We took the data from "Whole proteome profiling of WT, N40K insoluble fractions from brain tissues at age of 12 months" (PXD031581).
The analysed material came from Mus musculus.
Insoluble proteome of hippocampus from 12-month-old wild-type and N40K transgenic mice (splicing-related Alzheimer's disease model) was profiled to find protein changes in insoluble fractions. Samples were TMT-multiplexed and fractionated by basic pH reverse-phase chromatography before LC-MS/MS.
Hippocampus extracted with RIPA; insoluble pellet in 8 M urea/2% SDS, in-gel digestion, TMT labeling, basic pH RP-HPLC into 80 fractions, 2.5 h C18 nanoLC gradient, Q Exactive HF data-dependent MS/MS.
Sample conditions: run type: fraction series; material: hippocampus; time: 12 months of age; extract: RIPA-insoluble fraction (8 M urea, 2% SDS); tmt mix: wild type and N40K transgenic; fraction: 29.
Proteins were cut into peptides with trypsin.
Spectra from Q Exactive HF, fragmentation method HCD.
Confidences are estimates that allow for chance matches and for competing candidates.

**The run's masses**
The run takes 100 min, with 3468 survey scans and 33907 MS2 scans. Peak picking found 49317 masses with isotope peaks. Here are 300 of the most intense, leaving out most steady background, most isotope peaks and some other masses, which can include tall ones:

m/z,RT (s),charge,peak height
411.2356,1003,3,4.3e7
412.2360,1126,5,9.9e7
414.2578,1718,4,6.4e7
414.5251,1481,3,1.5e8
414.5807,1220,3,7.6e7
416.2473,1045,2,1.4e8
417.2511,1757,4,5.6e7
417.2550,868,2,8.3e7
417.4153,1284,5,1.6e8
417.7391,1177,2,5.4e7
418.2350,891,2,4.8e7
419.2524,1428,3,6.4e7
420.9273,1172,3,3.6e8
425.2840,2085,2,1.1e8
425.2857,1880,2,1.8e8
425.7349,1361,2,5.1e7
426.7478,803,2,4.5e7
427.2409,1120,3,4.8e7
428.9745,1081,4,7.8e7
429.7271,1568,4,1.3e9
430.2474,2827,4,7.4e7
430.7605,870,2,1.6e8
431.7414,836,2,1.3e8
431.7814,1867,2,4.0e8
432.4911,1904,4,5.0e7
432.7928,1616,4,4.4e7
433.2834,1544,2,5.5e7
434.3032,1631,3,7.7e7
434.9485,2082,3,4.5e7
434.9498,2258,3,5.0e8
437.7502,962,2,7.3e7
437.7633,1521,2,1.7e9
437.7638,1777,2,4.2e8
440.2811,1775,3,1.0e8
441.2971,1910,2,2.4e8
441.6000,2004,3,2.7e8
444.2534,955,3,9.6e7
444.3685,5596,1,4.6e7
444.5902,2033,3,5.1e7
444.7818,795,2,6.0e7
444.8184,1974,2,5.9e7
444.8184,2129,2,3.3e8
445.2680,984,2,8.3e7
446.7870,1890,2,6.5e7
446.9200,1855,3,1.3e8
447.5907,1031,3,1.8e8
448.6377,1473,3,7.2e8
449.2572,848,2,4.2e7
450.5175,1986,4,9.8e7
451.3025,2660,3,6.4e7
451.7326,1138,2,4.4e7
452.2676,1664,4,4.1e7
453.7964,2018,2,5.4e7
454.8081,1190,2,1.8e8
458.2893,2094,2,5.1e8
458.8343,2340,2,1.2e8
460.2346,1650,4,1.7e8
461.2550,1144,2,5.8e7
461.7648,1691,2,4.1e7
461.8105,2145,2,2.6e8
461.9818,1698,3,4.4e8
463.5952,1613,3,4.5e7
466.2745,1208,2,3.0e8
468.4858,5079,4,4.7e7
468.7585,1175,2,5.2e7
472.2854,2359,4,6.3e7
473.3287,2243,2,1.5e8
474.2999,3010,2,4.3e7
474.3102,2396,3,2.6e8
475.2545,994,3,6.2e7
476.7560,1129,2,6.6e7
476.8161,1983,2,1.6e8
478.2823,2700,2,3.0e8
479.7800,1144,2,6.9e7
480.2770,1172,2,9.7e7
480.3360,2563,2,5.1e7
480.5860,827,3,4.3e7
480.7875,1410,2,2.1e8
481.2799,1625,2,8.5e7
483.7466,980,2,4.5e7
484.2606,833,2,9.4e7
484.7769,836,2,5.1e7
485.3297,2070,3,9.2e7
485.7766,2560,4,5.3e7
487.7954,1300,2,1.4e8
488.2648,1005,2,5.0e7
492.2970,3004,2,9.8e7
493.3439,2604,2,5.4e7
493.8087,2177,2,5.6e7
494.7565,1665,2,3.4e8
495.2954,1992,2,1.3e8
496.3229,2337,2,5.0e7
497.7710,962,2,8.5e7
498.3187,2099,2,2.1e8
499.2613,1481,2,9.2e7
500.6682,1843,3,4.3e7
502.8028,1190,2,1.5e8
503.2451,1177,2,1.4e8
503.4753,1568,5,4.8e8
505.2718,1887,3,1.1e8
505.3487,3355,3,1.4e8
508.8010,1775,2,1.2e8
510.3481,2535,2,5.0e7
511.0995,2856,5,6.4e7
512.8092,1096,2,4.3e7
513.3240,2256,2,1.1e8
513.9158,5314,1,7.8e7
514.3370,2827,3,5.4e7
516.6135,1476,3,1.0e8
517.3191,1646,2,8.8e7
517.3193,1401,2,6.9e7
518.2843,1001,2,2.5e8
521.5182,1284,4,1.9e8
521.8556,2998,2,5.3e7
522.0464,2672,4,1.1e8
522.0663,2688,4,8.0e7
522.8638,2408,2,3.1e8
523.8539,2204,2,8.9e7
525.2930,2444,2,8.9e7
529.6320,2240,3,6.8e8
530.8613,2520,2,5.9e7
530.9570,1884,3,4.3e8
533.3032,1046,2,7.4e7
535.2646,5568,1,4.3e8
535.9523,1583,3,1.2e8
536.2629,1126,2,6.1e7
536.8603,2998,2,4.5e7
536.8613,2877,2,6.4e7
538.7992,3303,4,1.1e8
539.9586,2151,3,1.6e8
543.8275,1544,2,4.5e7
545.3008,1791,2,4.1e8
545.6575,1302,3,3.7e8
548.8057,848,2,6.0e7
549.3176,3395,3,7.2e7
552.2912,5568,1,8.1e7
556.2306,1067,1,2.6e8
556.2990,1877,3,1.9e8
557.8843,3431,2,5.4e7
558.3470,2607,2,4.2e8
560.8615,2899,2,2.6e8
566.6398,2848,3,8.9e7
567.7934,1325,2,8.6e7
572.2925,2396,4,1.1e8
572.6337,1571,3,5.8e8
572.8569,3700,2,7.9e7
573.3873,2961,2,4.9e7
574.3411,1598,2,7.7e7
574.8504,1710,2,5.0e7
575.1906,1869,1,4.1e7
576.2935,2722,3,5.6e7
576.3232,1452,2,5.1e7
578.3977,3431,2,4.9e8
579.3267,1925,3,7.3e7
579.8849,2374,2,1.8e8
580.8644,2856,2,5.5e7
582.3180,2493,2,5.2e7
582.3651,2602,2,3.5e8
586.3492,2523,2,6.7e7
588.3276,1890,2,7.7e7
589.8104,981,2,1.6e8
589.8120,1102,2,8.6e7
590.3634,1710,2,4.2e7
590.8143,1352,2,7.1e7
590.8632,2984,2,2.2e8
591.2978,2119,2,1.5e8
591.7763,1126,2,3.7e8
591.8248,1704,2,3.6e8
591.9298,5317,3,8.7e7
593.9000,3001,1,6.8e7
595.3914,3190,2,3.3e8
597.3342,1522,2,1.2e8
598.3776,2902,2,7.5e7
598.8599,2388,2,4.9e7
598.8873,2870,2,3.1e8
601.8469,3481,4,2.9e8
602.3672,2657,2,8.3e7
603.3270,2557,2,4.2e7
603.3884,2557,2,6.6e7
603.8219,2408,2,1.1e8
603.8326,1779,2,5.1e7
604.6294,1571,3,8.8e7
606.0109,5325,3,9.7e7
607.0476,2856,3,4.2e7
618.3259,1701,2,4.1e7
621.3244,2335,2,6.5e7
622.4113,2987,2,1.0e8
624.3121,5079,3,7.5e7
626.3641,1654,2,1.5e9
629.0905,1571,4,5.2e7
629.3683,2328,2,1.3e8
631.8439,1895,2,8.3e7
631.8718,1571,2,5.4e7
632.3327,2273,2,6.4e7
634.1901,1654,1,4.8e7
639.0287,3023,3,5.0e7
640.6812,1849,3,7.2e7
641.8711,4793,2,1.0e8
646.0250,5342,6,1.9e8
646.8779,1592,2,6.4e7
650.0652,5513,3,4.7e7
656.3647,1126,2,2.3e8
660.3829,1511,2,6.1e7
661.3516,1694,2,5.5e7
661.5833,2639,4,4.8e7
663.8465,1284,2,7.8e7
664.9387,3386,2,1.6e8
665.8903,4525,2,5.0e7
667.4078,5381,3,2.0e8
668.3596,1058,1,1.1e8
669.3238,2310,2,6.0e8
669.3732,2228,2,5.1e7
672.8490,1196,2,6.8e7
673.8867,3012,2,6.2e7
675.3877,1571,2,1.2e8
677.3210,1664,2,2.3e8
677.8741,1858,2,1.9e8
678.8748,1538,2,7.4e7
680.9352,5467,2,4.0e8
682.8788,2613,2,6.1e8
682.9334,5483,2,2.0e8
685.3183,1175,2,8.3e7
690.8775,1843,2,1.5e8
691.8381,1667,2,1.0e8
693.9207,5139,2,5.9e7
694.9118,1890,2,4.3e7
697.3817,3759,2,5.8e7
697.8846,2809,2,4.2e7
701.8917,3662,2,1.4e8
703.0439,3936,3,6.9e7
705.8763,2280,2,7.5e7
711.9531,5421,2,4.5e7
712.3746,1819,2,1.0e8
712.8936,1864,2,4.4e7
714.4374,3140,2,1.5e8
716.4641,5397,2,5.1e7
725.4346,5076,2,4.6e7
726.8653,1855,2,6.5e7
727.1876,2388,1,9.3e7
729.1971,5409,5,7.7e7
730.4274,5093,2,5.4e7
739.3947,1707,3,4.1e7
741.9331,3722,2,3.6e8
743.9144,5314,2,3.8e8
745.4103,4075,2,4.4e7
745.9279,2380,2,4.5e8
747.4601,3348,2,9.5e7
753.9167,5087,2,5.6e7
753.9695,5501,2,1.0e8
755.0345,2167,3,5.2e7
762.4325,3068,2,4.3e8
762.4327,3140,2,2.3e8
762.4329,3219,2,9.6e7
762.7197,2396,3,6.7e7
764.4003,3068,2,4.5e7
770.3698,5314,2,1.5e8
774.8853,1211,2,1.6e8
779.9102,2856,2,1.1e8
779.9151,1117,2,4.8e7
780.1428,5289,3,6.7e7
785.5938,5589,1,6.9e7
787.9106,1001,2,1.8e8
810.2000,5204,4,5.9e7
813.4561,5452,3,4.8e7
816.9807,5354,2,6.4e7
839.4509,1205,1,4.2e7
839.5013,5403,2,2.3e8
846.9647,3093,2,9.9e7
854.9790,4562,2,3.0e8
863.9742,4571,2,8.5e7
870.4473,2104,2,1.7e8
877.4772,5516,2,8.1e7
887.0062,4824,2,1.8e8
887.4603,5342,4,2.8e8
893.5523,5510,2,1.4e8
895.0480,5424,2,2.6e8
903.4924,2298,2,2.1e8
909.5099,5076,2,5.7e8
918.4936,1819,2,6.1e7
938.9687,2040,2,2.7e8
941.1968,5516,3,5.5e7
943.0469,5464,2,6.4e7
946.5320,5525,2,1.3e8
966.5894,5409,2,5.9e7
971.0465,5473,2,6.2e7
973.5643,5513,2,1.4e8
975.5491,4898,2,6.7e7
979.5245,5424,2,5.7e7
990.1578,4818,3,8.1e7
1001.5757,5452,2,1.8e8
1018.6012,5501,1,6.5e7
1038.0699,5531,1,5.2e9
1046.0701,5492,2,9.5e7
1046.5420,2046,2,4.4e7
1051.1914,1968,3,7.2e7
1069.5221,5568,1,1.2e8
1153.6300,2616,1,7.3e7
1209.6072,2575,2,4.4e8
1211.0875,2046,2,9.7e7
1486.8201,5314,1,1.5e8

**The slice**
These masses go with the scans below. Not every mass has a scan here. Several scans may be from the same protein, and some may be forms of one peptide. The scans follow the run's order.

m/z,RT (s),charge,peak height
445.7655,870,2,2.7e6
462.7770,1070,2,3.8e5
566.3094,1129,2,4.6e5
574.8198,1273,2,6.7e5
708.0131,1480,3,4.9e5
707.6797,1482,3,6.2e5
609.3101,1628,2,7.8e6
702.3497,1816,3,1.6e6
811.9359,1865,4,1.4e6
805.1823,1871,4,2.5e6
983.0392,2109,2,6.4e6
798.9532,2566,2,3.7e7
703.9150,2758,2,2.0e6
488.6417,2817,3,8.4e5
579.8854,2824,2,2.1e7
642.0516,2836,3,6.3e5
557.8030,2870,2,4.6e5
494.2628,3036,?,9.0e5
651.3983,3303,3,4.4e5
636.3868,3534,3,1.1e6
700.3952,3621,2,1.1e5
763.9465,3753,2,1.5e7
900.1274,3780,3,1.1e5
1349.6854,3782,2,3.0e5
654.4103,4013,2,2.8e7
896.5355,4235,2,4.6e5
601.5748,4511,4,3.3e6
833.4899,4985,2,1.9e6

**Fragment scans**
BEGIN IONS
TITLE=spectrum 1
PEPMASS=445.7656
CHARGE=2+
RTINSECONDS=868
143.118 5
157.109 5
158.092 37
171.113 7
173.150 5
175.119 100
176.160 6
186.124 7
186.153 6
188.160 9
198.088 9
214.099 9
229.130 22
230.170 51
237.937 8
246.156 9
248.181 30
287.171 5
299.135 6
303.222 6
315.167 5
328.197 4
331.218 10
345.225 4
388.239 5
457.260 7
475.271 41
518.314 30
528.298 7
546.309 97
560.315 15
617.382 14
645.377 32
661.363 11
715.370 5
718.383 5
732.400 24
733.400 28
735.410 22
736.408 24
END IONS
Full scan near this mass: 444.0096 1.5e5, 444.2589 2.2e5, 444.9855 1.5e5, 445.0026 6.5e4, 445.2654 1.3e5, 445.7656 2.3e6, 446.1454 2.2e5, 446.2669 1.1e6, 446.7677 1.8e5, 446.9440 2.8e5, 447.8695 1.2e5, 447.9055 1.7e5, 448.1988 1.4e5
Possible sequences:
1. (+229.16)-TGSAVAR (confidence 99%)
Source protein: Clathrin coat assembly protein AP180 (Snap91, Q61548) (or a close relative)
Assignments:
m/z 175.119: y1
m/z 546.309: b4
m/z 230.170: tag ion
m/z 475.271: b3
m/z 158.092: y1-NH3
m/z 645.377: b5
m/z 518.314: a4
m/z 229.130: y2-NH3
m/z 560.315: y6
m/z 617.382: a5
m/z 331.218: b1
m/z 246.156: y2
m/z 528.298: b4-H2O
m/z 457.260: b3-H2O
m/z 171.113: int. AV
m/z 303.222: a1
m/z 388.239: b2
m/z 157.109: y1-H2O
m/z 315.167: int. GSAV
m/z 143.118: int. AV-CO
m/z 328.197: y3-NH3
m/z 345.225: y3

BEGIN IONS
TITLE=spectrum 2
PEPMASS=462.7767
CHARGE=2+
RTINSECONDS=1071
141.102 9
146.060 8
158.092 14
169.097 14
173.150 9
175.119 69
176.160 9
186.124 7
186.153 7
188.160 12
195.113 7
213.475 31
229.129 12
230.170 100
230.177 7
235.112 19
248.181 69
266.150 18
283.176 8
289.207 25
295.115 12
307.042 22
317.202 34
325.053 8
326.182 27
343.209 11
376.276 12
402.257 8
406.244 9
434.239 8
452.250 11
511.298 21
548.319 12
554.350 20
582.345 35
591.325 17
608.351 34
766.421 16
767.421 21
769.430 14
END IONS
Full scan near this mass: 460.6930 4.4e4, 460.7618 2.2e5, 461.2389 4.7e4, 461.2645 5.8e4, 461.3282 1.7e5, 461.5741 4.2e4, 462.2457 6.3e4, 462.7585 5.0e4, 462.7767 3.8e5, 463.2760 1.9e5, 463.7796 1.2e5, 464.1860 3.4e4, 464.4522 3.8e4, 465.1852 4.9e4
Possible sequences:
1. (+229.16)-SPPAPAR (confidence 95%)
Source protein: OTU domain-containing protein 7A (Otud7a, Q8R554) (or a close relative)
Assignments:
m/z 230.170: tag ion
m/z 175.119: y1
m/z 582.345: b4
m/z 608.351: y6
m/z 317.202: b1
m/z 326.182: y3-NH3
m/z 289.207: a1
m/z 554.350: a4
m/z 266.150: int. PPA
m/z 591.325: y6-NH3
m/z 158.092: y1-NH3
m/z 229.129: y2-NH3
m/z 343.209: y3
m/z 434.239: int. PPAPA

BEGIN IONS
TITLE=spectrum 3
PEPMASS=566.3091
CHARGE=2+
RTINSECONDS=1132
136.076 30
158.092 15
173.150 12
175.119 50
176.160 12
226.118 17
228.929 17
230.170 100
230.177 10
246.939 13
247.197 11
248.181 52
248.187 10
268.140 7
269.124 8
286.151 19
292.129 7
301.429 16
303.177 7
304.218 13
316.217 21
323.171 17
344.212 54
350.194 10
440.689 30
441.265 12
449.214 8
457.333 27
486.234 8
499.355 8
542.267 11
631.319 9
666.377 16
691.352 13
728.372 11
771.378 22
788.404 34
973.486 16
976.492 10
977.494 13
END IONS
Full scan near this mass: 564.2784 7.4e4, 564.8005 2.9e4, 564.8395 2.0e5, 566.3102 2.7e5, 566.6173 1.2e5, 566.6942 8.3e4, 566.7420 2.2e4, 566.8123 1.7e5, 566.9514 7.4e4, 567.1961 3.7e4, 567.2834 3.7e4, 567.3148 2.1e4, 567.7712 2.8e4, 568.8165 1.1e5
Possible sequences:
1. (+229.16)-NPPQYQR (confidence 95%)
Source protein: Leucine rich repeat containing 7 (Lrrc7, A0A571BEA5)
Assignments:
m/z 230.170: tag ion
m/z 344.212: b1
m/z 175.119: y1
m/z 788.404: y6
m/z 136.076: imm Y
m/z 771.378: y6-NH3
m/z 316.217: a1
m/z 286.151: y2-NH3
m/z 323.171: int. PPQ
m/z 666.377: b4
m/z 158.092: y1-NH3
m/z 691.352: y5
m/z 441.265: b2
m/z 486.234: int. PPQY
m/z 449.214: y3-NH3
m/z 303.177: y2

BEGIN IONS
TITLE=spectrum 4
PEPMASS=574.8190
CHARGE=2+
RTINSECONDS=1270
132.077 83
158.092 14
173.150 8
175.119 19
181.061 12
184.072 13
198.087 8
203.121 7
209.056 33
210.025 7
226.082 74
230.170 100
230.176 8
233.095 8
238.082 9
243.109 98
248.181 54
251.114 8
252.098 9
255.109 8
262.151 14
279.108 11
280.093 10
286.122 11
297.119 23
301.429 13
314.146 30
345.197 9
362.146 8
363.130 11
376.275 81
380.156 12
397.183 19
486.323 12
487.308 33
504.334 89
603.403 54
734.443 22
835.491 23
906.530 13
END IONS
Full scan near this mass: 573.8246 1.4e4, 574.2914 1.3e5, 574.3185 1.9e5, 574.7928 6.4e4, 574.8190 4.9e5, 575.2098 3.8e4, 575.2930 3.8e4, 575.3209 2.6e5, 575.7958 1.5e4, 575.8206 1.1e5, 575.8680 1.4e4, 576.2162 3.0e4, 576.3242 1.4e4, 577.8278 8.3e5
Possible sequences:
1. NQATMVQK(+229.16) (confidence 99%)
Source protein: Diacylglycerol kinase zeta (Dgkz, Q80UP3)
Assignments:
m/z 230.170: tag ion
m/z 243.109: b2
m/z 504.334: y2
m/z 376.275: y1
m/z 226.082: b2-NH3
m/z 603.403: y3
m/z 487.308: y2-NH3
m/z 314.146: b3
m/z 297.119: b3-NH3
m/z 835.491: y5
m/z 734.443: y4
m/z 397.183: b4-H2O
m/z 906.530: y6
m/z 486.323: y2-H2O
m/z 233.095: int. TM

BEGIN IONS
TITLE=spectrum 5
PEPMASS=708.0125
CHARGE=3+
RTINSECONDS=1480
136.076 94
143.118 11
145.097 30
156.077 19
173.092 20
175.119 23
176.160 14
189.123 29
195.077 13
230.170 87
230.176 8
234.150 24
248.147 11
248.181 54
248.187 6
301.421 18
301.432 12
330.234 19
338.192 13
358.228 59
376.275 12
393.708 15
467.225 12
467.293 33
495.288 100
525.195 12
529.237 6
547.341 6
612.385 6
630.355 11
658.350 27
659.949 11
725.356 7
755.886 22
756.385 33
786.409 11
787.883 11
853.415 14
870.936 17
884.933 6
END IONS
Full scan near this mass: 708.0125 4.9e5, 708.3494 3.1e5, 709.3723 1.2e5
Possible sequences:
1. (+229.16)-QHYQM(+15.99)IQREDQETAV at M+1 (confidence 95%)
Source protein: Diacylglycerol kinase zeta (Dgkz, Q80UP3)
Assignments:
m/z 495.288: b2
m/z 136.076: imm Y
m/z 230.170: tag ion
m/z 358.228: b1
m/z 467.293: a2
m/z 145.097: int. TA-CO
m/z 189.123: y2
m/z 658.350: b3
m/z 173.092: int. TA
m/z 330.234: a1
m/z 393.708: b4++
m/z 467.225: b5++
m/z 787.883: b10++
m/z 248.147: b2++
m/z 630.355: a3
m/z 786.409: b4
m/z 529.237: int. QRED

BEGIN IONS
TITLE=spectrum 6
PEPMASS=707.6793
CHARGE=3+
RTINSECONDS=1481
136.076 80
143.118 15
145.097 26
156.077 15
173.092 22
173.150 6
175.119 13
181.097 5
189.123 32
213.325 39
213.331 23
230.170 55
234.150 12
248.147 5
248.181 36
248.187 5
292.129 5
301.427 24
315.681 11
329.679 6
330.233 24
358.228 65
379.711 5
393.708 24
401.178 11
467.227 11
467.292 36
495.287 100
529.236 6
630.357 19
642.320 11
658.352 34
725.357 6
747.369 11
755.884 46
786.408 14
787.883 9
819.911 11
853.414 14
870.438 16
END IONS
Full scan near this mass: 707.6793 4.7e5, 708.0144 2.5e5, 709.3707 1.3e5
Possible sequences:
1. (+229.16)-QHYQM(+15.99)IQREDQETAV (confidence 99%)
Source protein: Diacylglycerol kinase zeta (Dgkz, Q80UP3)
Assignments:
m/z 495.287: b2
m/z 136.076: imm Y
m/z 358.228: b1
m/z 230.170: tag ion
m/z 467.292: a2
m/z 658.352: b3
m/z 189.123: y2
m/z 145.097: int. TA-CO
m/z 330.233: a1
m/z 393.708: b4++
m/z 173.092: int. TA
m/z 630.357: a3
m/z 786.408: b4
m/z 401.178: int. RED
m/z 467.227: b5++
m/z 787.883: b10++
m/z 529.236: int. QRED
m/z 329.679: b3++
m/z 292.129: int. YQ
m/z 248.147: b2++

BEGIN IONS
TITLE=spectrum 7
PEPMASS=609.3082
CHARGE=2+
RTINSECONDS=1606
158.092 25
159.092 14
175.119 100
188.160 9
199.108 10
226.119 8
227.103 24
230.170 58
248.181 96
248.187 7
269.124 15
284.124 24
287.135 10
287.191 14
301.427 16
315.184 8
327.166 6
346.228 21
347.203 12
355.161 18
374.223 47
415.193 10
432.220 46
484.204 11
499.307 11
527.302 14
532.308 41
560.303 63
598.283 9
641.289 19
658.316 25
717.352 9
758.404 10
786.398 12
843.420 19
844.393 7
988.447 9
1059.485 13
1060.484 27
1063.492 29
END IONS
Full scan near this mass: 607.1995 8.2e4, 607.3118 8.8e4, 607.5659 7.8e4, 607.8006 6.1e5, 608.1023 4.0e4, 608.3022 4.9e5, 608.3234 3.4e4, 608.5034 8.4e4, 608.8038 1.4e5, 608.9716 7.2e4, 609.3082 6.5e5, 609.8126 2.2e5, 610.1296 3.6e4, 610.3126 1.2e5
Possible sequences:
1. (+229.16)-GSWPEGAER (confidence 99%)
Source protein: Microtubule-associated protein 1A (Map1a, Q9QYR6)
Assignments:
m/z 175.119: y1
m/z 560.303: b3
m/z 230.170: tag ion
m/z 374.223: b2
m/z 432.220: y4
m/z 532.308: a3
m/z 158.092: y1-NH3
m/z 658.316: y6
m/z 284.124: int. PEG
m/z 227.103: int. PE
m/z 346.228: a2
m/z 843.420: b6
m/z 641.289: y6-NH3
m/z 355.161: int. PEGA
m/z 159.092: imm W
m/z 287.191: b1
m/z 786.398: b5
m/z 484.204: int. PEGAE
m/z 415.193: y4-NH3
m/z 199.108: int. PE-CO
m/z 287.135: y2-NH3
m/z 758.404: a5
m/z 844.393: y7

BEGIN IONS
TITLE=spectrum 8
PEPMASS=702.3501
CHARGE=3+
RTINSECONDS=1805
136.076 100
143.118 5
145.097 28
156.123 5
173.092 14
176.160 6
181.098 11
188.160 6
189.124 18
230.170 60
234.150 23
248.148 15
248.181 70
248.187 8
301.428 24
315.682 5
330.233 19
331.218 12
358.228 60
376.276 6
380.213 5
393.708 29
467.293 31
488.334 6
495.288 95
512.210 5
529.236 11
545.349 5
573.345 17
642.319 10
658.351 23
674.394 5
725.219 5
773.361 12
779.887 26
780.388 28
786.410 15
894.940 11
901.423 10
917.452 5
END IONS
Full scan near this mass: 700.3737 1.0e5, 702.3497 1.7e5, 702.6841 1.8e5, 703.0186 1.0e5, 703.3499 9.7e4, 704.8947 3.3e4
Compared with scan 6, this peptide measures about 15.99 Da lighter. The peaks in common include scan 6's b1, b2, b2++, b3, b4, b4++ and y2. Moved by the same mass, divided by the ion's charge: that scan's b10++ to 779.887.
Possible sequences:
1. (+229.16)-QHYQMIQREDQETAV (confidence 99%)
Source protein: Diacylglycerol kinase zeta (Dgkz, Q80UP3)
Assignments:
m/z 136.076: imm Y
m/z 495.288: b2
m/z 230.170: tag ion
m/z 358.228: b1
m/z 467.293: a2
m/z 393.708: b4++
m/z 780.388: b10++ 13C
m/z 145.097: int. TA-CO
m/z 779.887: b10++
m/z 658.351: b3
m/z 330.233: a1
m/z 189.124: y2
m/z 786.410: b4
m/z 248.148: b2++
m/z 173.092: int. TA
m/z 529.236: int. QRED
m/z 917.452: b5

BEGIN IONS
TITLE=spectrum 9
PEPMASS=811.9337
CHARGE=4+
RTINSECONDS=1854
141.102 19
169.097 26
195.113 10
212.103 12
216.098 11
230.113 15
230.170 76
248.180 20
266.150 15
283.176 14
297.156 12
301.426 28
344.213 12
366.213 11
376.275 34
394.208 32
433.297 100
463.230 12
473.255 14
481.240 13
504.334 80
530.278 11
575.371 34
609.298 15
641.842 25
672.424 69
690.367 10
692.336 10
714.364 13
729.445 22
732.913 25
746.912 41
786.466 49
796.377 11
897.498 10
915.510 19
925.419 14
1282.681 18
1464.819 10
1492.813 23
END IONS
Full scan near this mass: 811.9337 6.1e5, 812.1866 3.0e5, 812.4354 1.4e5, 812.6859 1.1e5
Possible sequences:
1. (+229.16)-NEGHEEK(+229.16)PLPPAQSQTQEGGPAAGK(+229.16) (confidence 99%)
Source protein: Microtubule-associated protein 6 (Map6, Q7TSJ2)
Assignments:
m/z 433.297: y2
m/z 504.334: y3
m/z 230.170: tag ion
m/z 672.424: y5
m/z 786.466: y7
m/z 746.912: b9++
m/z 575.371: y4
m/z 376.275: y1
m/z 394.208: int. PPAQ
m/z 169.097: int. PA
m/z 641.842: b7++
m/z 1492.813: b9
m/z 729.445: y6
m/z 915.510: y8
m/z 141.102: int. PA-CO
m/z 1282.681: b7
m/z 230.113: int. QT
m/z 266.150: int. PPA
m/z 609.298: int. PPAQSQ
m/z 473.255: b2
m/z 925.419: b6
m/z 481.240: int. PPAQS
m/z 344.213: b1
m/z 212.103: int. GGP
m/z 297.156: int. PAQ
m/z 796.377: b5
m/z 530.278: b3
m/z 216.098: int. QS
m/z 195.113: int. PP
m/z 690.367: b8++
m/z 1464.819: a9
m/z 897.498: y8-H2O

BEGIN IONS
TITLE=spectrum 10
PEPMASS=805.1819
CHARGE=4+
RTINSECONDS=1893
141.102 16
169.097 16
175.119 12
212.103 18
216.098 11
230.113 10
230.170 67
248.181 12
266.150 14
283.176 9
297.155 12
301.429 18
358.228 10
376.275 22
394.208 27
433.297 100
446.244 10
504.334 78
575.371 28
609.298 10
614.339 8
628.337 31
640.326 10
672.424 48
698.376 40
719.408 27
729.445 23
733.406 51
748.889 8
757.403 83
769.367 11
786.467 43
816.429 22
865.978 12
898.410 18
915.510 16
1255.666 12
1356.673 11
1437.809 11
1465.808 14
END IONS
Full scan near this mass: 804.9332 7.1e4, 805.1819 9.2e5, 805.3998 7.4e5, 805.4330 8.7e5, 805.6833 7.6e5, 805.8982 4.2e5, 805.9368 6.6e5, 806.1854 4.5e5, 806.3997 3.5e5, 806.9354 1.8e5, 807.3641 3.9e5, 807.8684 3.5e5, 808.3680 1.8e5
Possible sequences:
1. (+229.16)-SEGHEEK(+229.16)PLPPAQSQTQEGGPAAGK(+229.16) (confidence 99%)
Source protein: Microtubule-associated protein 6 (Map6, Q7TSJ2)
Assignments:
m/z 433.297: y2
m/z 504.334: y3
m/z 230.170: tag ion
m/z 733.406: b9++
m/z 672.424: y5
m/z 786.467: y7
m/z 628.337: b7++
m/z 575.371: y4
m/z 394.208: int. PPAQ
m/z 729.445: y6
m/z 376.275: y1
m/z 898.410: b6
m/z 212.103: int. GGP
m/z 169.097: int. PA
m/z 915.510: y8
m/z 141.102: int. PA-CO
m/z 266.150: int. PPA
m/z 1465.808: b9
m/z 297.155: int. PAQ
m/z 865.978: b12++
m/z 1255.666: b7
m/z 769.367: b5
m/z 1437.809: a9
m/z 216.098: int. QS
m/z 640.326: b4
m/z 230.113: int. QT
m/z 609.298: int. PPAQSQ
m/z 446.244: b2

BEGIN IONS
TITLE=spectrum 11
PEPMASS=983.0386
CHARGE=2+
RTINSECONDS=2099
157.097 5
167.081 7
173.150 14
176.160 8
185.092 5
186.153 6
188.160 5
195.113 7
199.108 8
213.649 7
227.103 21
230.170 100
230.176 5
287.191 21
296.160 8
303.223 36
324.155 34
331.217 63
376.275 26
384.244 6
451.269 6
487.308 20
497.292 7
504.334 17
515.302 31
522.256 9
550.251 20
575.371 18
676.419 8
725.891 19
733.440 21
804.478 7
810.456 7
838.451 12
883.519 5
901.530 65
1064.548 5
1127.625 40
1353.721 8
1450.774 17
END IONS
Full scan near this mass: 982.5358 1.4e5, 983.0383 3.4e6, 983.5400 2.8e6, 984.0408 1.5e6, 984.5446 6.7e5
Possible sequences:
1. (+229.16)-TPSPPEPEPAGTAQK(+229.16) (confidence 99%)
Source protein: Breast carcinoma-amplified sequence 1 homolog (Bcas1, Q80YN3)
Assignments:
m/z 230.170: tag ion
m/z 901.530: y7
m/z 331.217: b1
m/z 1127.625: y9
m/z 303.223: a1
m/z 324.155: int. PPE
m/z 515.302: b3
m/z 376.275: y1
m/z 227.103: int. PE
m/z 733.440: y5
m/z 550.251: int. PPEPE
m/z 487.308: a3
m/z 725.891: y12++
m/z 575.371: y3
m/z 504.334: y2
m/z 1450.774: y12
m/z 838.451: b6
m/z 1353.721: y11
m/z 199.108: int. PE-CO
m/z 676.419: y4
m/z 810.456: a6
m/z 497.292: b3-H2O
m/z 804.478: y6
m/z 195.113: int. PP
m/z 167.081: int. PS-H2O
m/z 451.269: y7++
m/z 185.092: int. PS
m/z 1064.548: b8
m/z 883.519: y7-H2O
m/z 157.097: int. PS-CO

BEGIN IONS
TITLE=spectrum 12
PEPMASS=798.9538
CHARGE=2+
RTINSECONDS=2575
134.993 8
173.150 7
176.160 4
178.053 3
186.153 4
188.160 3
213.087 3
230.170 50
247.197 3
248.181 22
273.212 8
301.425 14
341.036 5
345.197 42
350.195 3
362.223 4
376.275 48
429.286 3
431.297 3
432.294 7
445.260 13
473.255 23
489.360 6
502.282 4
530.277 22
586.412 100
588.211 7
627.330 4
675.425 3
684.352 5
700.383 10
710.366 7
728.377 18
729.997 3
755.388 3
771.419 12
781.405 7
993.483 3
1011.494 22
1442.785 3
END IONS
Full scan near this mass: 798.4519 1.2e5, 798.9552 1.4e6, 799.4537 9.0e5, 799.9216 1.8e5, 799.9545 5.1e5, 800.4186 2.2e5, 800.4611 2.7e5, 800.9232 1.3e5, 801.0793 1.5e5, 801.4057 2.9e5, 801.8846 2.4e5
Possible sequences:
1. (+229.16)-DQGPTAPDPLK(+229.16) (confidence 99%)
Source protein: Microtubule-associated protein 6 (Map6, Q7TSJ2)
Assignments:
m/z 586.412: y3
m/z 230.170: tag ion
m/z 376.275: y1
m/z 345.197: b1
m/z 473.255: b2
m/z 530.277: b3
m/z 1011.494: b8
m/z 728.377: b5
m/z 445.260: a2
m/z 700.383: a5
m/z 710.366: b5-H2O
m/z 781.405: b6-H2O
m/z 489.360: y2
m/z 627.330: b4
m/z 502.282: a3
m/z 213.087: int. PD
m/z 993.483: b8-H2O

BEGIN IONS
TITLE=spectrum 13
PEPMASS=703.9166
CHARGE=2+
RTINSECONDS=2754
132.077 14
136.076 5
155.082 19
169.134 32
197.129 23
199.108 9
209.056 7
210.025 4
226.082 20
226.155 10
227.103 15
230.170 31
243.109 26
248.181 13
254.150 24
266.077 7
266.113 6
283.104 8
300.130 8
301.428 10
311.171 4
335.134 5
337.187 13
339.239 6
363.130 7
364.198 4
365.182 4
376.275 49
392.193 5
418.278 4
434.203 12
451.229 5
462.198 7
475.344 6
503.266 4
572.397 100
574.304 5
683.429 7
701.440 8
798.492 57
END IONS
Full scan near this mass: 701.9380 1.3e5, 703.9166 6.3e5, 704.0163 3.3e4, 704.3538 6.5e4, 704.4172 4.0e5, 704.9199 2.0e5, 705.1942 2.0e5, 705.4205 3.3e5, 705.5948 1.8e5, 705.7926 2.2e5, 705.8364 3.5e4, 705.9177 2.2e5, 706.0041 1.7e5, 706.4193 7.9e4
Possible sequences:
1. NQGPVIPEPVK(+229.16) (confidence 99%)
Source protein: Microtubule-associated protein 6 (Map6, Q7TSJ2)
Assignments:
m/z 572.397: y3
m/z 798.492: y5
m/z 376.275: y1
m/z 169.134: int. PV-CO
m/z 230.170: tag ion
m/z 243.109: b2
m/z 254.150: int. GPV
m/z 197.129: int. PV
m/z 226.082: b2-NH3
m/z 155.082: int. GP
m/z 227.103: int. PE
m/z 199.108: int. PE-CO
m/z 300.130: b3
m/z 701.440: y4
m/z 283.104: b3-NH3
m/z 683.429: y4-H2O
m/z 475.344: y2

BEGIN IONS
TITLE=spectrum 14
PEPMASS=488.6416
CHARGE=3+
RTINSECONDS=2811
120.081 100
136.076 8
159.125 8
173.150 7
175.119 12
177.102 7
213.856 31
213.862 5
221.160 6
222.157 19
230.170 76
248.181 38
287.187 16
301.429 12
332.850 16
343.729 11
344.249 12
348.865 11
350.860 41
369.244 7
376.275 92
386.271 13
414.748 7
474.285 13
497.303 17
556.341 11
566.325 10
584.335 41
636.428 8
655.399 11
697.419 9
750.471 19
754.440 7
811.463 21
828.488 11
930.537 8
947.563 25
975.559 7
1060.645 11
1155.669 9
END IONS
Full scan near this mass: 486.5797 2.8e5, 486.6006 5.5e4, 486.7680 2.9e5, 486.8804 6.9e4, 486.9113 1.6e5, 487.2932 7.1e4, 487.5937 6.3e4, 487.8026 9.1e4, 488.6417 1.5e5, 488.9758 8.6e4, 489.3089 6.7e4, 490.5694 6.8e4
Possible sequences:
1. (+229.16)-RQSLGGFLK(+229.16) (confidence 99%)
Source protein: Breast carcinoma-amplified sequence 1 homolog (Bcas1, Q80YN3)
Assignments:
m/z 120.081: imm F
m/z 376.275: y1
m/z 230.170: tag ion
m/z 584.335: b3-NH3
m/z 947.563: a7
m/z 811.463: b6-NH3
m/z 750.471: y5
m/z 497.303: b2-NH3
m/z 386.271: b1
m/z 828.488: b6
m/z 1060.645: y8-H2O
m/z 697.419: b4-NH3
m/z 636.428: y3
m/z 754.440: b5-NH3
m/z 975.559: b7
m/z 414.748: b6++

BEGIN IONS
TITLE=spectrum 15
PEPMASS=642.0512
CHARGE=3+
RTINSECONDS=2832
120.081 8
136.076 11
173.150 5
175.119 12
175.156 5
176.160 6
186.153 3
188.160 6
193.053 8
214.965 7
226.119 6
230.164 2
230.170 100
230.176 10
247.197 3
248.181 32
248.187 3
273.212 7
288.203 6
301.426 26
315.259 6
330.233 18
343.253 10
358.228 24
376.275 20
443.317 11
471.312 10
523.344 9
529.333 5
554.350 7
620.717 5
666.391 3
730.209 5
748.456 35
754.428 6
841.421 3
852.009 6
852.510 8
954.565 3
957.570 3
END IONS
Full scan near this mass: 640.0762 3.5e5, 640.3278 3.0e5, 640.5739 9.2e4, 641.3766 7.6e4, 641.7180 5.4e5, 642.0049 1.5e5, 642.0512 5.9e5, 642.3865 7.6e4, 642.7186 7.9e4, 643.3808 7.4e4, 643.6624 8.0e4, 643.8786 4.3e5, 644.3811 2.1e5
Possible sequences:
1. (+229.16)-QLM(+15.99)AEK(+229.16)PQFK(+229.16) at M+1 (confidence 99%)
Source protein: Spectrin beta chain, erythrocytic (Sptb, P15508)
Assignments:
m/z 230.170: tag ion
m/z 748.456: y4
m/z 358.228: b1
m/z 376.275: y1
m/z 330.233: a1
m/z 443.317: a2
m/z 471.312: b2
m/z 523.344: y2
m/z 120.081: imm F
m/z 554.350: b3-CH4SO
m/z 754.428: b5-CH4SO

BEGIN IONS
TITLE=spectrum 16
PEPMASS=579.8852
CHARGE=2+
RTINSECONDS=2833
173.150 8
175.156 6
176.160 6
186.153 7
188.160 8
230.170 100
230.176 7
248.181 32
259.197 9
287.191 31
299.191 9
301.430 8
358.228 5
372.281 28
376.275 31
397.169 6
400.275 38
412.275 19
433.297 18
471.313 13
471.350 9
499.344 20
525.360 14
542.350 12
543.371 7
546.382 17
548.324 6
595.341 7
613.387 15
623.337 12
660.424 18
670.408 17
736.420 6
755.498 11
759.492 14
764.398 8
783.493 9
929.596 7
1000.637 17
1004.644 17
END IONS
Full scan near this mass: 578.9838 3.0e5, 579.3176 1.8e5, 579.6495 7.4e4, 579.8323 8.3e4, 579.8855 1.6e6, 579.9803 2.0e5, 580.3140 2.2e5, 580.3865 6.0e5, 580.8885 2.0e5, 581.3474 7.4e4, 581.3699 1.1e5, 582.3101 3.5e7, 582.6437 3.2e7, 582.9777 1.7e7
Possible sequences:
1. (+229.16)-GLVNGLK(+229.16) (confidence 99%)
Source protein: Microtubule-associated protein 1A (Map1a, Q9QYR6)
Assignments:
m/z 230.170: tag ion
m/z 400.275: b2
m/z 376.275: y1
m/z 287.191: b1
m/z 372.281: a2
m/z 499.344: b3
m/z 660.424: y4
m/z 546.382: y3
m/z 670.408: b5
m/z 613.387: b4
m/z 759.492: y5
m/z 755.498: a6
m/z 783.493: b6
m/z 471.350: a3
m/z 259.197: a1

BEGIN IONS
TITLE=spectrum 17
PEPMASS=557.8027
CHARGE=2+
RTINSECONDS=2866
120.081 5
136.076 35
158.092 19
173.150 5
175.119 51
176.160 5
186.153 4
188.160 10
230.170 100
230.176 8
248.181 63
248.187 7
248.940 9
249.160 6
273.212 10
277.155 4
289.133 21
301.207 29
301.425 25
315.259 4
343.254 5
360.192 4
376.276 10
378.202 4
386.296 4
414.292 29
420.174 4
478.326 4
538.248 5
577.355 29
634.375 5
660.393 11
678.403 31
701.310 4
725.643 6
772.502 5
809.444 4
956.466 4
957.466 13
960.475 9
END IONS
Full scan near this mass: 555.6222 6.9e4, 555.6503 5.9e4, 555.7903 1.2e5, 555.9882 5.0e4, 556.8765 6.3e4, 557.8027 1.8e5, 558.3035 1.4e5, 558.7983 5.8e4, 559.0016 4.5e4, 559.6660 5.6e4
Possible sequences:
1. (+229.16)-ALYTMMR (confidence 99%)
Source protein: OTU domain-containing protein 7A (Otud7a, Q8R554)
Assignments:
m/z 230.170: tag ion
m/z 175.119: y1
m/z 136.076: imm Y
m/z 678.403: b4
m/z 301.207: b1
m/z 414.292: b2
m/z 577.355: b3
m/z 289.133: y2-NH3
m/z 158.092: y1-NH3
m/z 660.393: b4-H2O
m/z 273.212: a1
m/z 249.160: int. LY-CO
m/z 538.248: y4
m/z 378.202: int. LYT
m/z 420.174: y3-NH3
m/z 277.155: int. LY
m/z 701.310: y5
m/z 809.444: b5
m/z 360.192: int. LYT-H2O
m/z 386.296: a2

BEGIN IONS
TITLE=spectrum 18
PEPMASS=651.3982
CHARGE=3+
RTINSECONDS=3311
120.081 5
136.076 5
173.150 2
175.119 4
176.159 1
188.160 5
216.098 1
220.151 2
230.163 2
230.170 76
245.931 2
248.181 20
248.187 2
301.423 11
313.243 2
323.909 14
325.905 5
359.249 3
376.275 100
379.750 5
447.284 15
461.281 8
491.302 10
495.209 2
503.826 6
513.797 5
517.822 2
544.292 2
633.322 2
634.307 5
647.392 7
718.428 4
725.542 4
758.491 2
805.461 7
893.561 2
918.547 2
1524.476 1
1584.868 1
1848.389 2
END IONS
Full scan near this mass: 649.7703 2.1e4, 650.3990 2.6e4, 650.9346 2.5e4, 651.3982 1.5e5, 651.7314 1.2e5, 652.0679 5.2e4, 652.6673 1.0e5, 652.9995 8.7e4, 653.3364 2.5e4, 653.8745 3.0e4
Possible sequences:
1. (+229.16)-K(+229.16)GNYILSAGVDK(+229.16) (confidence 99%)
Source protein: F-box-like/WD repeat-containing protein TBL1X (Tbl1x, Q9QXE7)
Assignments:
m/z 376.275: y1
m/z 230.170: tag ion
m/z 491.302: y2
m/z 461.281: b4++
m/z 805.461: y6
m/z 647.392: y4
m/z 136.076: imm Y
m/z 379.750: b3++
m/z 718.428: y5
m/z 359.249: y1-NH3
m/z 758.491: b3
m/z 517.822: b5++
m/z 918.547: y7
m/z 216.098: int. SAG

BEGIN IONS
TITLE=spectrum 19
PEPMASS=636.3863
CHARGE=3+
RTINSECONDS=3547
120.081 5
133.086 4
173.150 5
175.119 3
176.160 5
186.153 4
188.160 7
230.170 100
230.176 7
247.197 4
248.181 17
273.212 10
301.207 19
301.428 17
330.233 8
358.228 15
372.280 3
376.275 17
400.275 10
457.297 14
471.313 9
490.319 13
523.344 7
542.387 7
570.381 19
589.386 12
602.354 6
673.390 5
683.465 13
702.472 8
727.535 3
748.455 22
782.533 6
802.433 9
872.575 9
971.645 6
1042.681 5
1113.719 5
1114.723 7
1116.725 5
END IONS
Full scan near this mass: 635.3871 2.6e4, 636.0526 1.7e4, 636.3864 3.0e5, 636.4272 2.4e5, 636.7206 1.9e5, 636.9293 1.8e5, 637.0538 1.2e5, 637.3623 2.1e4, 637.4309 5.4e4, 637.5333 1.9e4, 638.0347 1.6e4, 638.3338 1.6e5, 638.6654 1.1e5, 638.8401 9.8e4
Possible sequences:
1. (+229.16)-QLMAEK(+229.16)PQFK(+229.16) (confidence 99%)
Source protein: Spectrin beta chain, erythrocytic (Sptb, P15508)
Assignments:
m/z 230.170: tag ion
m/z 748.455: y4
m/z 376.275: y1
m/z 358.228: b1
m/z 471.313: b2
m/z 802.433: b5
m/z 330.233: a1
m/z 523.344: y2
m/z 602.354: b3
m/z 673.390: b4
m/z 120.081: imm F

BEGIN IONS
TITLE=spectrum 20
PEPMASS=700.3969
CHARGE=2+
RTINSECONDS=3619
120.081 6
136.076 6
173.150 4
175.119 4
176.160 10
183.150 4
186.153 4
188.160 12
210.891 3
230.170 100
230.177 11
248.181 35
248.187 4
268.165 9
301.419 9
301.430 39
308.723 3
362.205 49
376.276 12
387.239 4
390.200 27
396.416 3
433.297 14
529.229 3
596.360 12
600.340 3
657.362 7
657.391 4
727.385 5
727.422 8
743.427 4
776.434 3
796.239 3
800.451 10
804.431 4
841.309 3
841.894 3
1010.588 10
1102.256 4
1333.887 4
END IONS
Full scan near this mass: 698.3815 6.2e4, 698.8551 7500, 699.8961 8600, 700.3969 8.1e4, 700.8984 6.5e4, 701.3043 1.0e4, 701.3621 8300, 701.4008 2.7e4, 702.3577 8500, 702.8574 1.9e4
Possible sequences:
1. (+229.16)-C(+57.02)PLGFYGK(+229.16) (confidence 99%)
Source protein: Multiple epidermal growth factor-like domains protein 10 (Megf10, Q6DIB5)
Assignments:
m/z 230.170: tag ion
m/z 362.205: a1
m/z 390.200: b1
m/z 433.297: y2
m/z 596.360: y3
m/z 376.276: y1
m/z 800.451: y5
m/z 1010.588: y7
m/z 268.165: int. PLG
m/z 657.362: b4
m/z 120.081: imm F
m/z 136.076: imm Y
m/z 743.427: y4
m/z 804.431: b5
m/z 776.434: a5
m/z 600.340: b3

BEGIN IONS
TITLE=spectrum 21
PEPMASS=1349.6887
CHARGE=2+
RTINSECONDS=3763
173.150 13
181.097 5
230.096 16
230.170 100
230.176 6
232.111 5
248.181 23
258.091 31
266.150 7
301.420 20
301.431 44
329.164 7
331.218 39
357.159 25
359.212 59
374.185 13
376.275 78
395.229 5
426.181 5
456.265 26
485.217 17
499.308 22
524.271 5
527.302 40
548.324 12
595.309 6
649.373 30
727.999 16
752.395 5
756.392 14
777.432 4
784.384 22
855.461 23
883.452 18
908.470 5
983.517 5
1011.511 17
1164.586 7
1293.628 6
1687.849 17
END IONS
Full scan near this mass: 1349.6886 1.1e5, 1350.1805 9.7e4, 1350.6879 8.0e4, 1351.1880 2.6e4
Possible sequences:
1. (+229.16)-EPAPC(+57.02)VQPPTVEANAMQTGDK(+229.16) (confidence 99%)
Source protein: Breast carcinoma-amplified sequence 1 homolog (Bcas1, Q80YN3)
Assignments:
m/z 230.170: tag ion
m/z 376.275: y1
m/z 359.212: b1
m/z 527.302: b3
m/z 331.218: a1
m/z 258.091: int. PC(+57.02)
m/z 649.373: y4
m/z 456.265: b2
m/z 357.159: int. PC(+57.02)V
m/z 855.461: a6
m/z 499.308: a3
m/z 784.384: b5
m/z 883.452: b6
m/z 485.217: int. PC(+57.02)VQ
m/z 1687.849: y14
m/z 1011.511: b7
m/z 230.096: int. PC(+57.02)-CO
m/z 756.392: a5
m/z 548.324: y3
m/z 1164.586: y9
m/z 266.150: int. PAP
m/z 1293.628: y10
m/z 595.309: int. PPTVEA
m/z 524.271: int. PPTVE
m/z 908.470: y6
m/z 426.181: int. PAPC(+57.02)
m/z 395.229: int. PPTV
m/z 983.517: a7
m/z 777.432: y5

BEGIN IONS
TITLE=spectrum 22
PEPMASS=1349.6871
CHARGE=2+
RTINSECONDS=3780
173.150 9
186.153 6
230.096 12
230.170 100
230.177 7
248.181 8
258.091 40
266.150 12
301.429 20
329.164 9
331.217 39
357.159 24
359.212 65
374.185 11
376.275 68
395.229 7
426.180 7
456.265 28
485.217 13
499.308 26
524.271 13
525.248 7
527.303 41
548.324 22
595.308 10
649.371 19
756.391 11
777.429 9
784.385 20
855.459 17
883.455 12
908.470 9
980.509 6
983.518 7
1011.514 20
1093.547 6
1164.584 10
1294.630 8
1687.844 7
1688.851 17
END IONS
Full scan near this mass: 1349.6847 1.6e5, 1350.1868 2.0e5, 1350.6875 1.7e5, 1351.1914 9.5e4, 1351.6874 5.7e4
The same precursor as scan 21 and at about the same time. Shared peaks include that scan's b7, y1, y3, y4, y5, y6, y9 and y14.
Possible sequences:
1. (+229.16)-EPAPC(+57.02)VQPPTVEANAMQTGDK(+229.16) (confidence 99%)
Source protein: Breast carcinoma-amplified sequence 1 homolog (Bcas1, Q80YN3)
Assignments:
m/z 230.170: tag ion
m/z 376.275: y1
m/z 359.212: b1
m/z 527.303: b3
m/z 258.091: int. PC(+57.02)
m/z 331.217: a1
m/z 456.265: b2
m/z 499.308: a3
m/z 357.159: int. PC(+57.02)V
m/z 548.324: y3
m/z 784.385: b5
m/z 1011.514: b7
m/z 649.371: y4
m/z 855.459: a6
m/z 485.217: int. PC(+57.02)VQ
m/z 524.271: int. PPTVE
m/z 230.096: int. PC(+57.02)-CO
m/z 883.455: b6
m/z 266.150: int. PAP
m/z 756.391: a5
m/z 595.308: int. PPTVEA
m/z 1164.584: y9
m/z 777.429: y5
m/z 908.470: y6
m/z 426.180: int. PAPC(+57.02)
m/z 983.518: a7
m/z 525.248: int. PAPC(+57.02)V
m/z 395.229: int. PPTV
m/z 1687.844: y14
m/z 1093.547: y8

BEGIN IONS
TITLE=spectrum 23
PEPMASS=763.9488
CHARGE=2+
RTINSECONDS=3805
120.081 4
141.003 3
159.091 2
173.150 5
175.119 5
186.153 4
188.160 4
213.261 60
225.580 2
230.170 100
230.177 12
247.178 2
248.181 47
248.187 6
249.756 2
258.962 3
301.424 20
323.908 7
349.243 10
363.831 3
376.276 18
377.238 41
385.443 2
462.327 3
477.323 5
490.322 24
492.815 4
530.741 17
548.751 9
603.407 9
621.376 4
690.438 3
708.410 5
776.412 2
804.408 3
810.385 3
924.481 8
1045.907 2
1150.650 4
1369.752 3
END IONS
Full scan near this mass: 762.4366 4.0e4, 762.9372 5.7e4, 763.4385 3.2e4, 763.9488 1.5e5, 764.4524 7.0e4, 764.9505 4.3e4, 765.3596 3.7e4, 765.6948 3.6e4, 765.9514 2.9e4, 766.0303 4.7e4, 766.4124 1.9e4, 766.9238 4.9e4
Possible sequences:
1. (+229.16)-FLLSESGSTK(+229.16) (confidence 99%)
Source protein: Hexokinase HKDC1 (Hkdc1, Q91W97)
Assignments:
m/z 230.170: tag ion
m/z 377.238: b1
m/z 490.322: b2
m/z 376.276: y1
m/z 349.243: a1
m/z 603.407: b3
m/z 924.481: y7
m/z 477.323: y2
m/z 708.410: y5
m/z 621.376: y4
m/z 120.081: imm F
m/z 1150.650: y9
m/z 462.327: a2
m/z 690.438: b4

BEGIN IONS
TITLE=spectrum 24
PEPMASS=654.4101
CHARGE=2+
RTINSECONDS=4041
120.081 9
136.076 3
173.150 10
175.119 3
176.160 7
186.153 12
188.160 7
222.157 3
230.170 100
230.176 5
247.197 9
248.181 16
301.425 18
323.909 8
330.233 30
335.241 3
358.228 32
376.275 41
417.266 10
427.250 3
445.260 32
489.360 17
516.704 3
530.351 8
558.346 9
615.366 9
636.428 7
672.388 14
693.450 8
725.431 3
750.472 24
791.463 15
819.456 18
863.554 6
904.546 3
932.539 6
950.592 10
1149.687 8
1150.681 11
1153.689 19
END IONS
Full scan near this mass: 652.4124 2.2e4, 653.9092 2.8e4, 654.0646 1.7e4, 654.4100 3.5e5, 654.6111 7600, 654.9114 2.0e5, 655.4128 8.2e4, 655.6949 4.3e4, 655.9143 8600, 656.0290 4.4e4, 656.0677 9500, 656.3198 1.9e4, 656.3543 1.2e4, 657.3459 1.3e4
Compared with scan 14, the neutral mass is about 156.10 Da lighter. Recurring here: that scan's y1, y3 and y5. Moved by the same mass: scan 14's b6 to 672.388 (b5 here), b7 to 819.456 (b6 here).
Possible sequences:
1. (+229.16)-QSLGGFLK(+229.16) (confidence 99%)
Source protein: Breast carcinoma-amplified sequence 1 homolog (Bcas1, Q80YN3)
Assignments:
m/z 230.170: tag ion
m/z 376.275: y1
m/z 358.228: b1
m/z 445.260: b2
m/z 330.233: a1
m/z 750.472: y5
m/z 819.456: b6
m/z 489.360: y2
m/z 791.463: a6
m/z 672.388: b5
m/z 950.592: y7
m/z 417.266: a2
m/z 558.346: b3
m/z 120.081: imm F
m/z 615.366: b4
m/z 693.450: y4
m/z 530.351: a3
m/z 636.428: y3
m/z 932.539: b7
m/z 863.554: y6
m/z 427.250: b2-H2O
m/z 904.546: a7

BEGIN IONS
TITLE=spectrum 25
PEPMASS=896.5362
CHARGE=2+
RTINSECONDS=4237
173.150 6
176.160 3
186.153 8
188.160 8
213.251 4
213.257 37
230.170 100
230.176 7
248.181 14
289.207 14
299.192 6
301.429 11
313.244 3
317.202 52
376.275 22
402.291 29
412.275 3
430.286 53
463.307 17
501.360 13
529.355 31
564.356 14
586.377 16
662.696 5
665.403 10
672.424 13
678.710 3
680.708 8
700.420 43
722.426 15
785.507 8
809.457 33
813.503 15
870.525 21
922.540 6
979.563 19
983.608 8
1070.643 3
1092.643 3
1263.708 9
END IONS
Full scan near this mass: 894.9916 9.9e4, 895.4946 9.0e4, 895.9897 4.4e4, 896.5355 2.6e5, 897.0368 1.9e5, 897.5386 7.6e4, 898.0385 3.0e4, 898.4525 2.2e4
Possible sequences:
1. (+229.16)-SLVGNLGISGTTSK(+229.16) (confidence 99%)
Source protein: Clathrin coat assembly protein AP180 (Snap91, Q61548)
Assignments:
m/z 230.170: tag ion
m/z 430.286: b2
m/z 317.202: b1
m/z 700.420: b5
m/z 809.457: y6
m/z 529.355: b3
m/z 402.291: a2
m/z 376.275: y1
m/z 870.525: b7
m/z 979.563: y8
m/z 463.307: y2
m/z 586.377: b4
m/z 722.426: y5
m/z 813.503: b6
m/z 564.356: y3
m/z 289.207: a1
m/z 672.424: a5
m/z 501.360: a3
m/z 665.403: y4
m/z 1263.708: y11
m/z 983.608: b8
m/z 785.507: a6
m/z 922.540: y7
m/z 1092.643: y9
m/z 1070.643: b9
m/z 412.275: b2-H2O

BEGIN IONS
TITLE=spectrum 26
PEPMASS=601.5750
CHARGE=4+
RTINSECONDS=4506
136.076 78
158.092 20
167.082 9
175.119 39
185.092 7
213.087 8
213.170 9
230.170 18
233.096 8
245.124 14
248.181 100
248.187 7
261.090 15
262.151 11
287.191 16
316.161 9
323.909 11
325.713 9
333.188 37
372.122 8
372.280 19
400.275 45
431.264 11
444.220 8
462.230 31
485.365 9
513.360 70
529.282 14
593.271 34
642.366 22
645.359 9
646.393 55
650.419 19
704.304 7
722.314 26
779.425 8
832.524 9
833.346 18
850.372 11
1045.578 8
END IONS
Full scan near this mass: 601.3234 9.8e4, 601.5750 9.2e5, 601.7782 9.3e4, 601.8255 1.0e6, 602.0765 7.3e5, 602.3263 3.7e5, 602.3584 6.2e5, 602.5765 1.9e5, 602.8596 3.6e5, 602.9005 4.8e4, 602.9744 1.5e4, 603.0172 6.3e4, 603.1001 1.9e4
Possible sequences: not identified

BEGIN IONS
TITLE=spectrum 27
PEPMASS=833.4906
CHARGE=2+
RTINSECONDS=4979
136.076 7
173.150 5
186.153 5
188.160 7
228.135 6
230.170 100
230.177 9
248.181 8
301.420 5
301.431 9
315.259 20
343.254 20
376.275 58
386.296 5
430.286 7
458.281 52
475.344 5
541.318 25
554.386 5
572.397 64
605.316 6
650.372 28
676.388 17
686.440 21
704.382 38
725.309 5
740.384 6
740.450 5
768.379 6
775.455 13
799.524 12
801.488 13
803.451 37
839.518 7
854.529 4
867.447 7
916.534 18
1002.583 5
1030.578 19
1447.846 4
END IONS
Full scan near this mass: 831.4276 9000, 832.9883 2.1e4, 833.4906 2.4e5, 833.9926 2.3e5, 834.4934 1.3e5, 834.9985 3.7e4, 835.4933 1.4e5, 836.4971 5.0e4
Possible sequences:
1. (+229.16)-LDM(+15.99)YVLNPVK(+229.16) (confidence 99%)
Source protein: Microtubule-associated protein 1A (Map1a, Q9QYR6)
Assignments:
m/z 230.170: tag ion
m/z 572.397: y3
m/z 376.275: y1
m/z 458.281: b2
m/z 704.382: b4-CH4SO
m/z 803.451: b5-CH4SO
m/z 541.318: b3-CH4SO
m/z 686.440: y4
m/z 315.259: a1
m/z 343.254: b1
m/z 1030.578: b7-CH4SO
m/z 916.534: b6-CH4SO
m/z 801.488: prec-CH4SO++
m/z 799.524: y5
m/z 136.076: imm Y
m/z 430.286: a2
m/z 867.447: b5
m/z 740.384: a4
m/z 605.316: b3
m/z 768.379: b4
m/z 228.135: int. LN
m/z 475.344: y2
m/z 554.386: y3-H2O

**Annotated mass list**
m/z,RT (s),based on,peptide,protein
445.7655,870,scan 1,(+229.16)-TGSAVAR,Snap91 (or a close relative)
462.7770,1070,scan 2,(+229.16)-SPPAPAR,Otud7a (or a close relative)
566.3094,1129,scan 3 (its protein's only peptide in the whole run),(+229.16)-NPPQYQR,Lrrc7 (rests on one peptide)
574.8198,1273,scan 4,NQATMVQK(+229.16),Dgkz
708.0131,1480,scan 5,(+229.16)-QHYQM(+15.99)IQREDQETAV at M+1,Dgkz
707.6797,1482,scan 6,(+229.16)-QHYQM(+15.99)IQREDQETAV,Dgkz
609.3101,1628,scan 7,(+229.16)-GSWPEGAER,Map1a
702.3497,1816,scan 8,(+229.16)-QHYQMIQREDQETAV,Dgkz
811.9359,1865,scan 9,(+229.16)-NEGHEEK(+229.16)PLPPAQSQTQEGGPAAGK(+229.16),Map6
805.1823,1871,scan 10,(+229.16)-SEGHEEK(+229.16)PLPPAQSQTQEGGPAAGK(+229.16),Map6
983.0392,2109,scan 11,(+229.16)-TPSPPEPEPAGTAQK(+229.16),Bcas1
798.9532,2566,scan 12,(+229.16)-DQGPTAPDPLK(+229.16),Map6
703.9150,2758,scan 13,NQGPVIPEPVK(+229.16),Map6
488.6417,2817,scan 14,(+229.16)-RQSLGGFLK(+229.16),Bcas1
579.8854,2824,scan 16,(+229.16)-GLVNGLK(+229.16),Map1a
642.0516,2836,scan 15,(+229.16)-QLM(+15.99)AEK(+229.16)PQFK(+229.16) at M+1,Sptb
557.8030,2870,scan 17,(+229.16)-ALYTMMR,Otud7a
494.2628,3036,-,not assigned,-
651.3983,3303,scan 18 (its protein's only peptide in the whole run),(+229.16)-K(+229.16)GNYILSAGVDK(+229.16),Tbl1x (rests on one peptide)
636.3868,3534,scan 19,(+229.16)-QLMAEK(+229.16)PQFK(+229.16),Sptb
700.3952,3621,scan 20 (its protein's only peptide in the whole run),(+229.16)-C(+57.02)PLGFYGK(+229.16),Megf10 (rests on one peptide)
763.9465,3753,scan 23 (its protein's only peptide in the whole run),(+229.16)-FLLSESGSTK(+229.16),Hkdc1 (rests on one peptide)
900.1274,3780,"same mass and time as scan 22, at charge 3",(+229.16)-EPAPC(+57.02)VQPPTVEANAMQTGDK(+229.16),Bcas1
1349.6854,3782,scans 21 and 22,(+229.16)-EPAPC(+57.02)VQPPTVEANAMQTGDK(+229.16),Bcas1
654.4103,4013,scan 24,(+229.16)-QSLGGFLK(+229.16),Bcas1
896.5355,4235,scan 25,(+229.16)-SLVGNLGISGTTSK(+229.16),Snap91
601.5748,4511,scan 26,not assigned,-
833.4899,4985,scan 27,(+229.16)-LDM(+15.99)YVLNPVK(+229.16),Map1a

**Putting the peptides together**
- Scans 1 and 25: 2 peptides of Clathrin coat assembly protein AP180 (Snap91, Q61548). These scans cover residues 18-24 and 761-774 of its 901 residues. 1 of the peptides could also come from a close relative.
- Scans 2 and 17: 2 peptides of OTU domain-containing protein 7A (Otud7a, Q8R554). These scans cover residues 234-240 and 771-777 of its 926 residues. 1 of the peptides could also come from a close relative.
- Scans 4, 5, 6 and 8: 2 peptides of Diacylglycerol kinase zeta (Dgkz, Q80UP3). These scans cover residues 618-625 and 915-929 of its 929 residues.
- Scans 7, 16 and 27: 3 peptides of Microtubule-associated protein 1A (Map1a, Q9QYR6). These scans cover residues 198-207, 2369-2377 and 2642-2648 of its 2776 residues.
- Scans 9, 10, 12 and 13: 4 peptides of Microtubule-associated protein 6 (Map6, Q7TSJ2). These scans cover residues 248-272, 294-318, 797-807 and 863-873 of its 906 residues.
- Scans 11, 14, 21, 22 and 24: 4 peptides of Breast carcinoma-amplified sequence 1 homolog (Bcas1, Q80YN3). These scans cover residues 523-537, 570-590 and 599-607 of its 633 residues.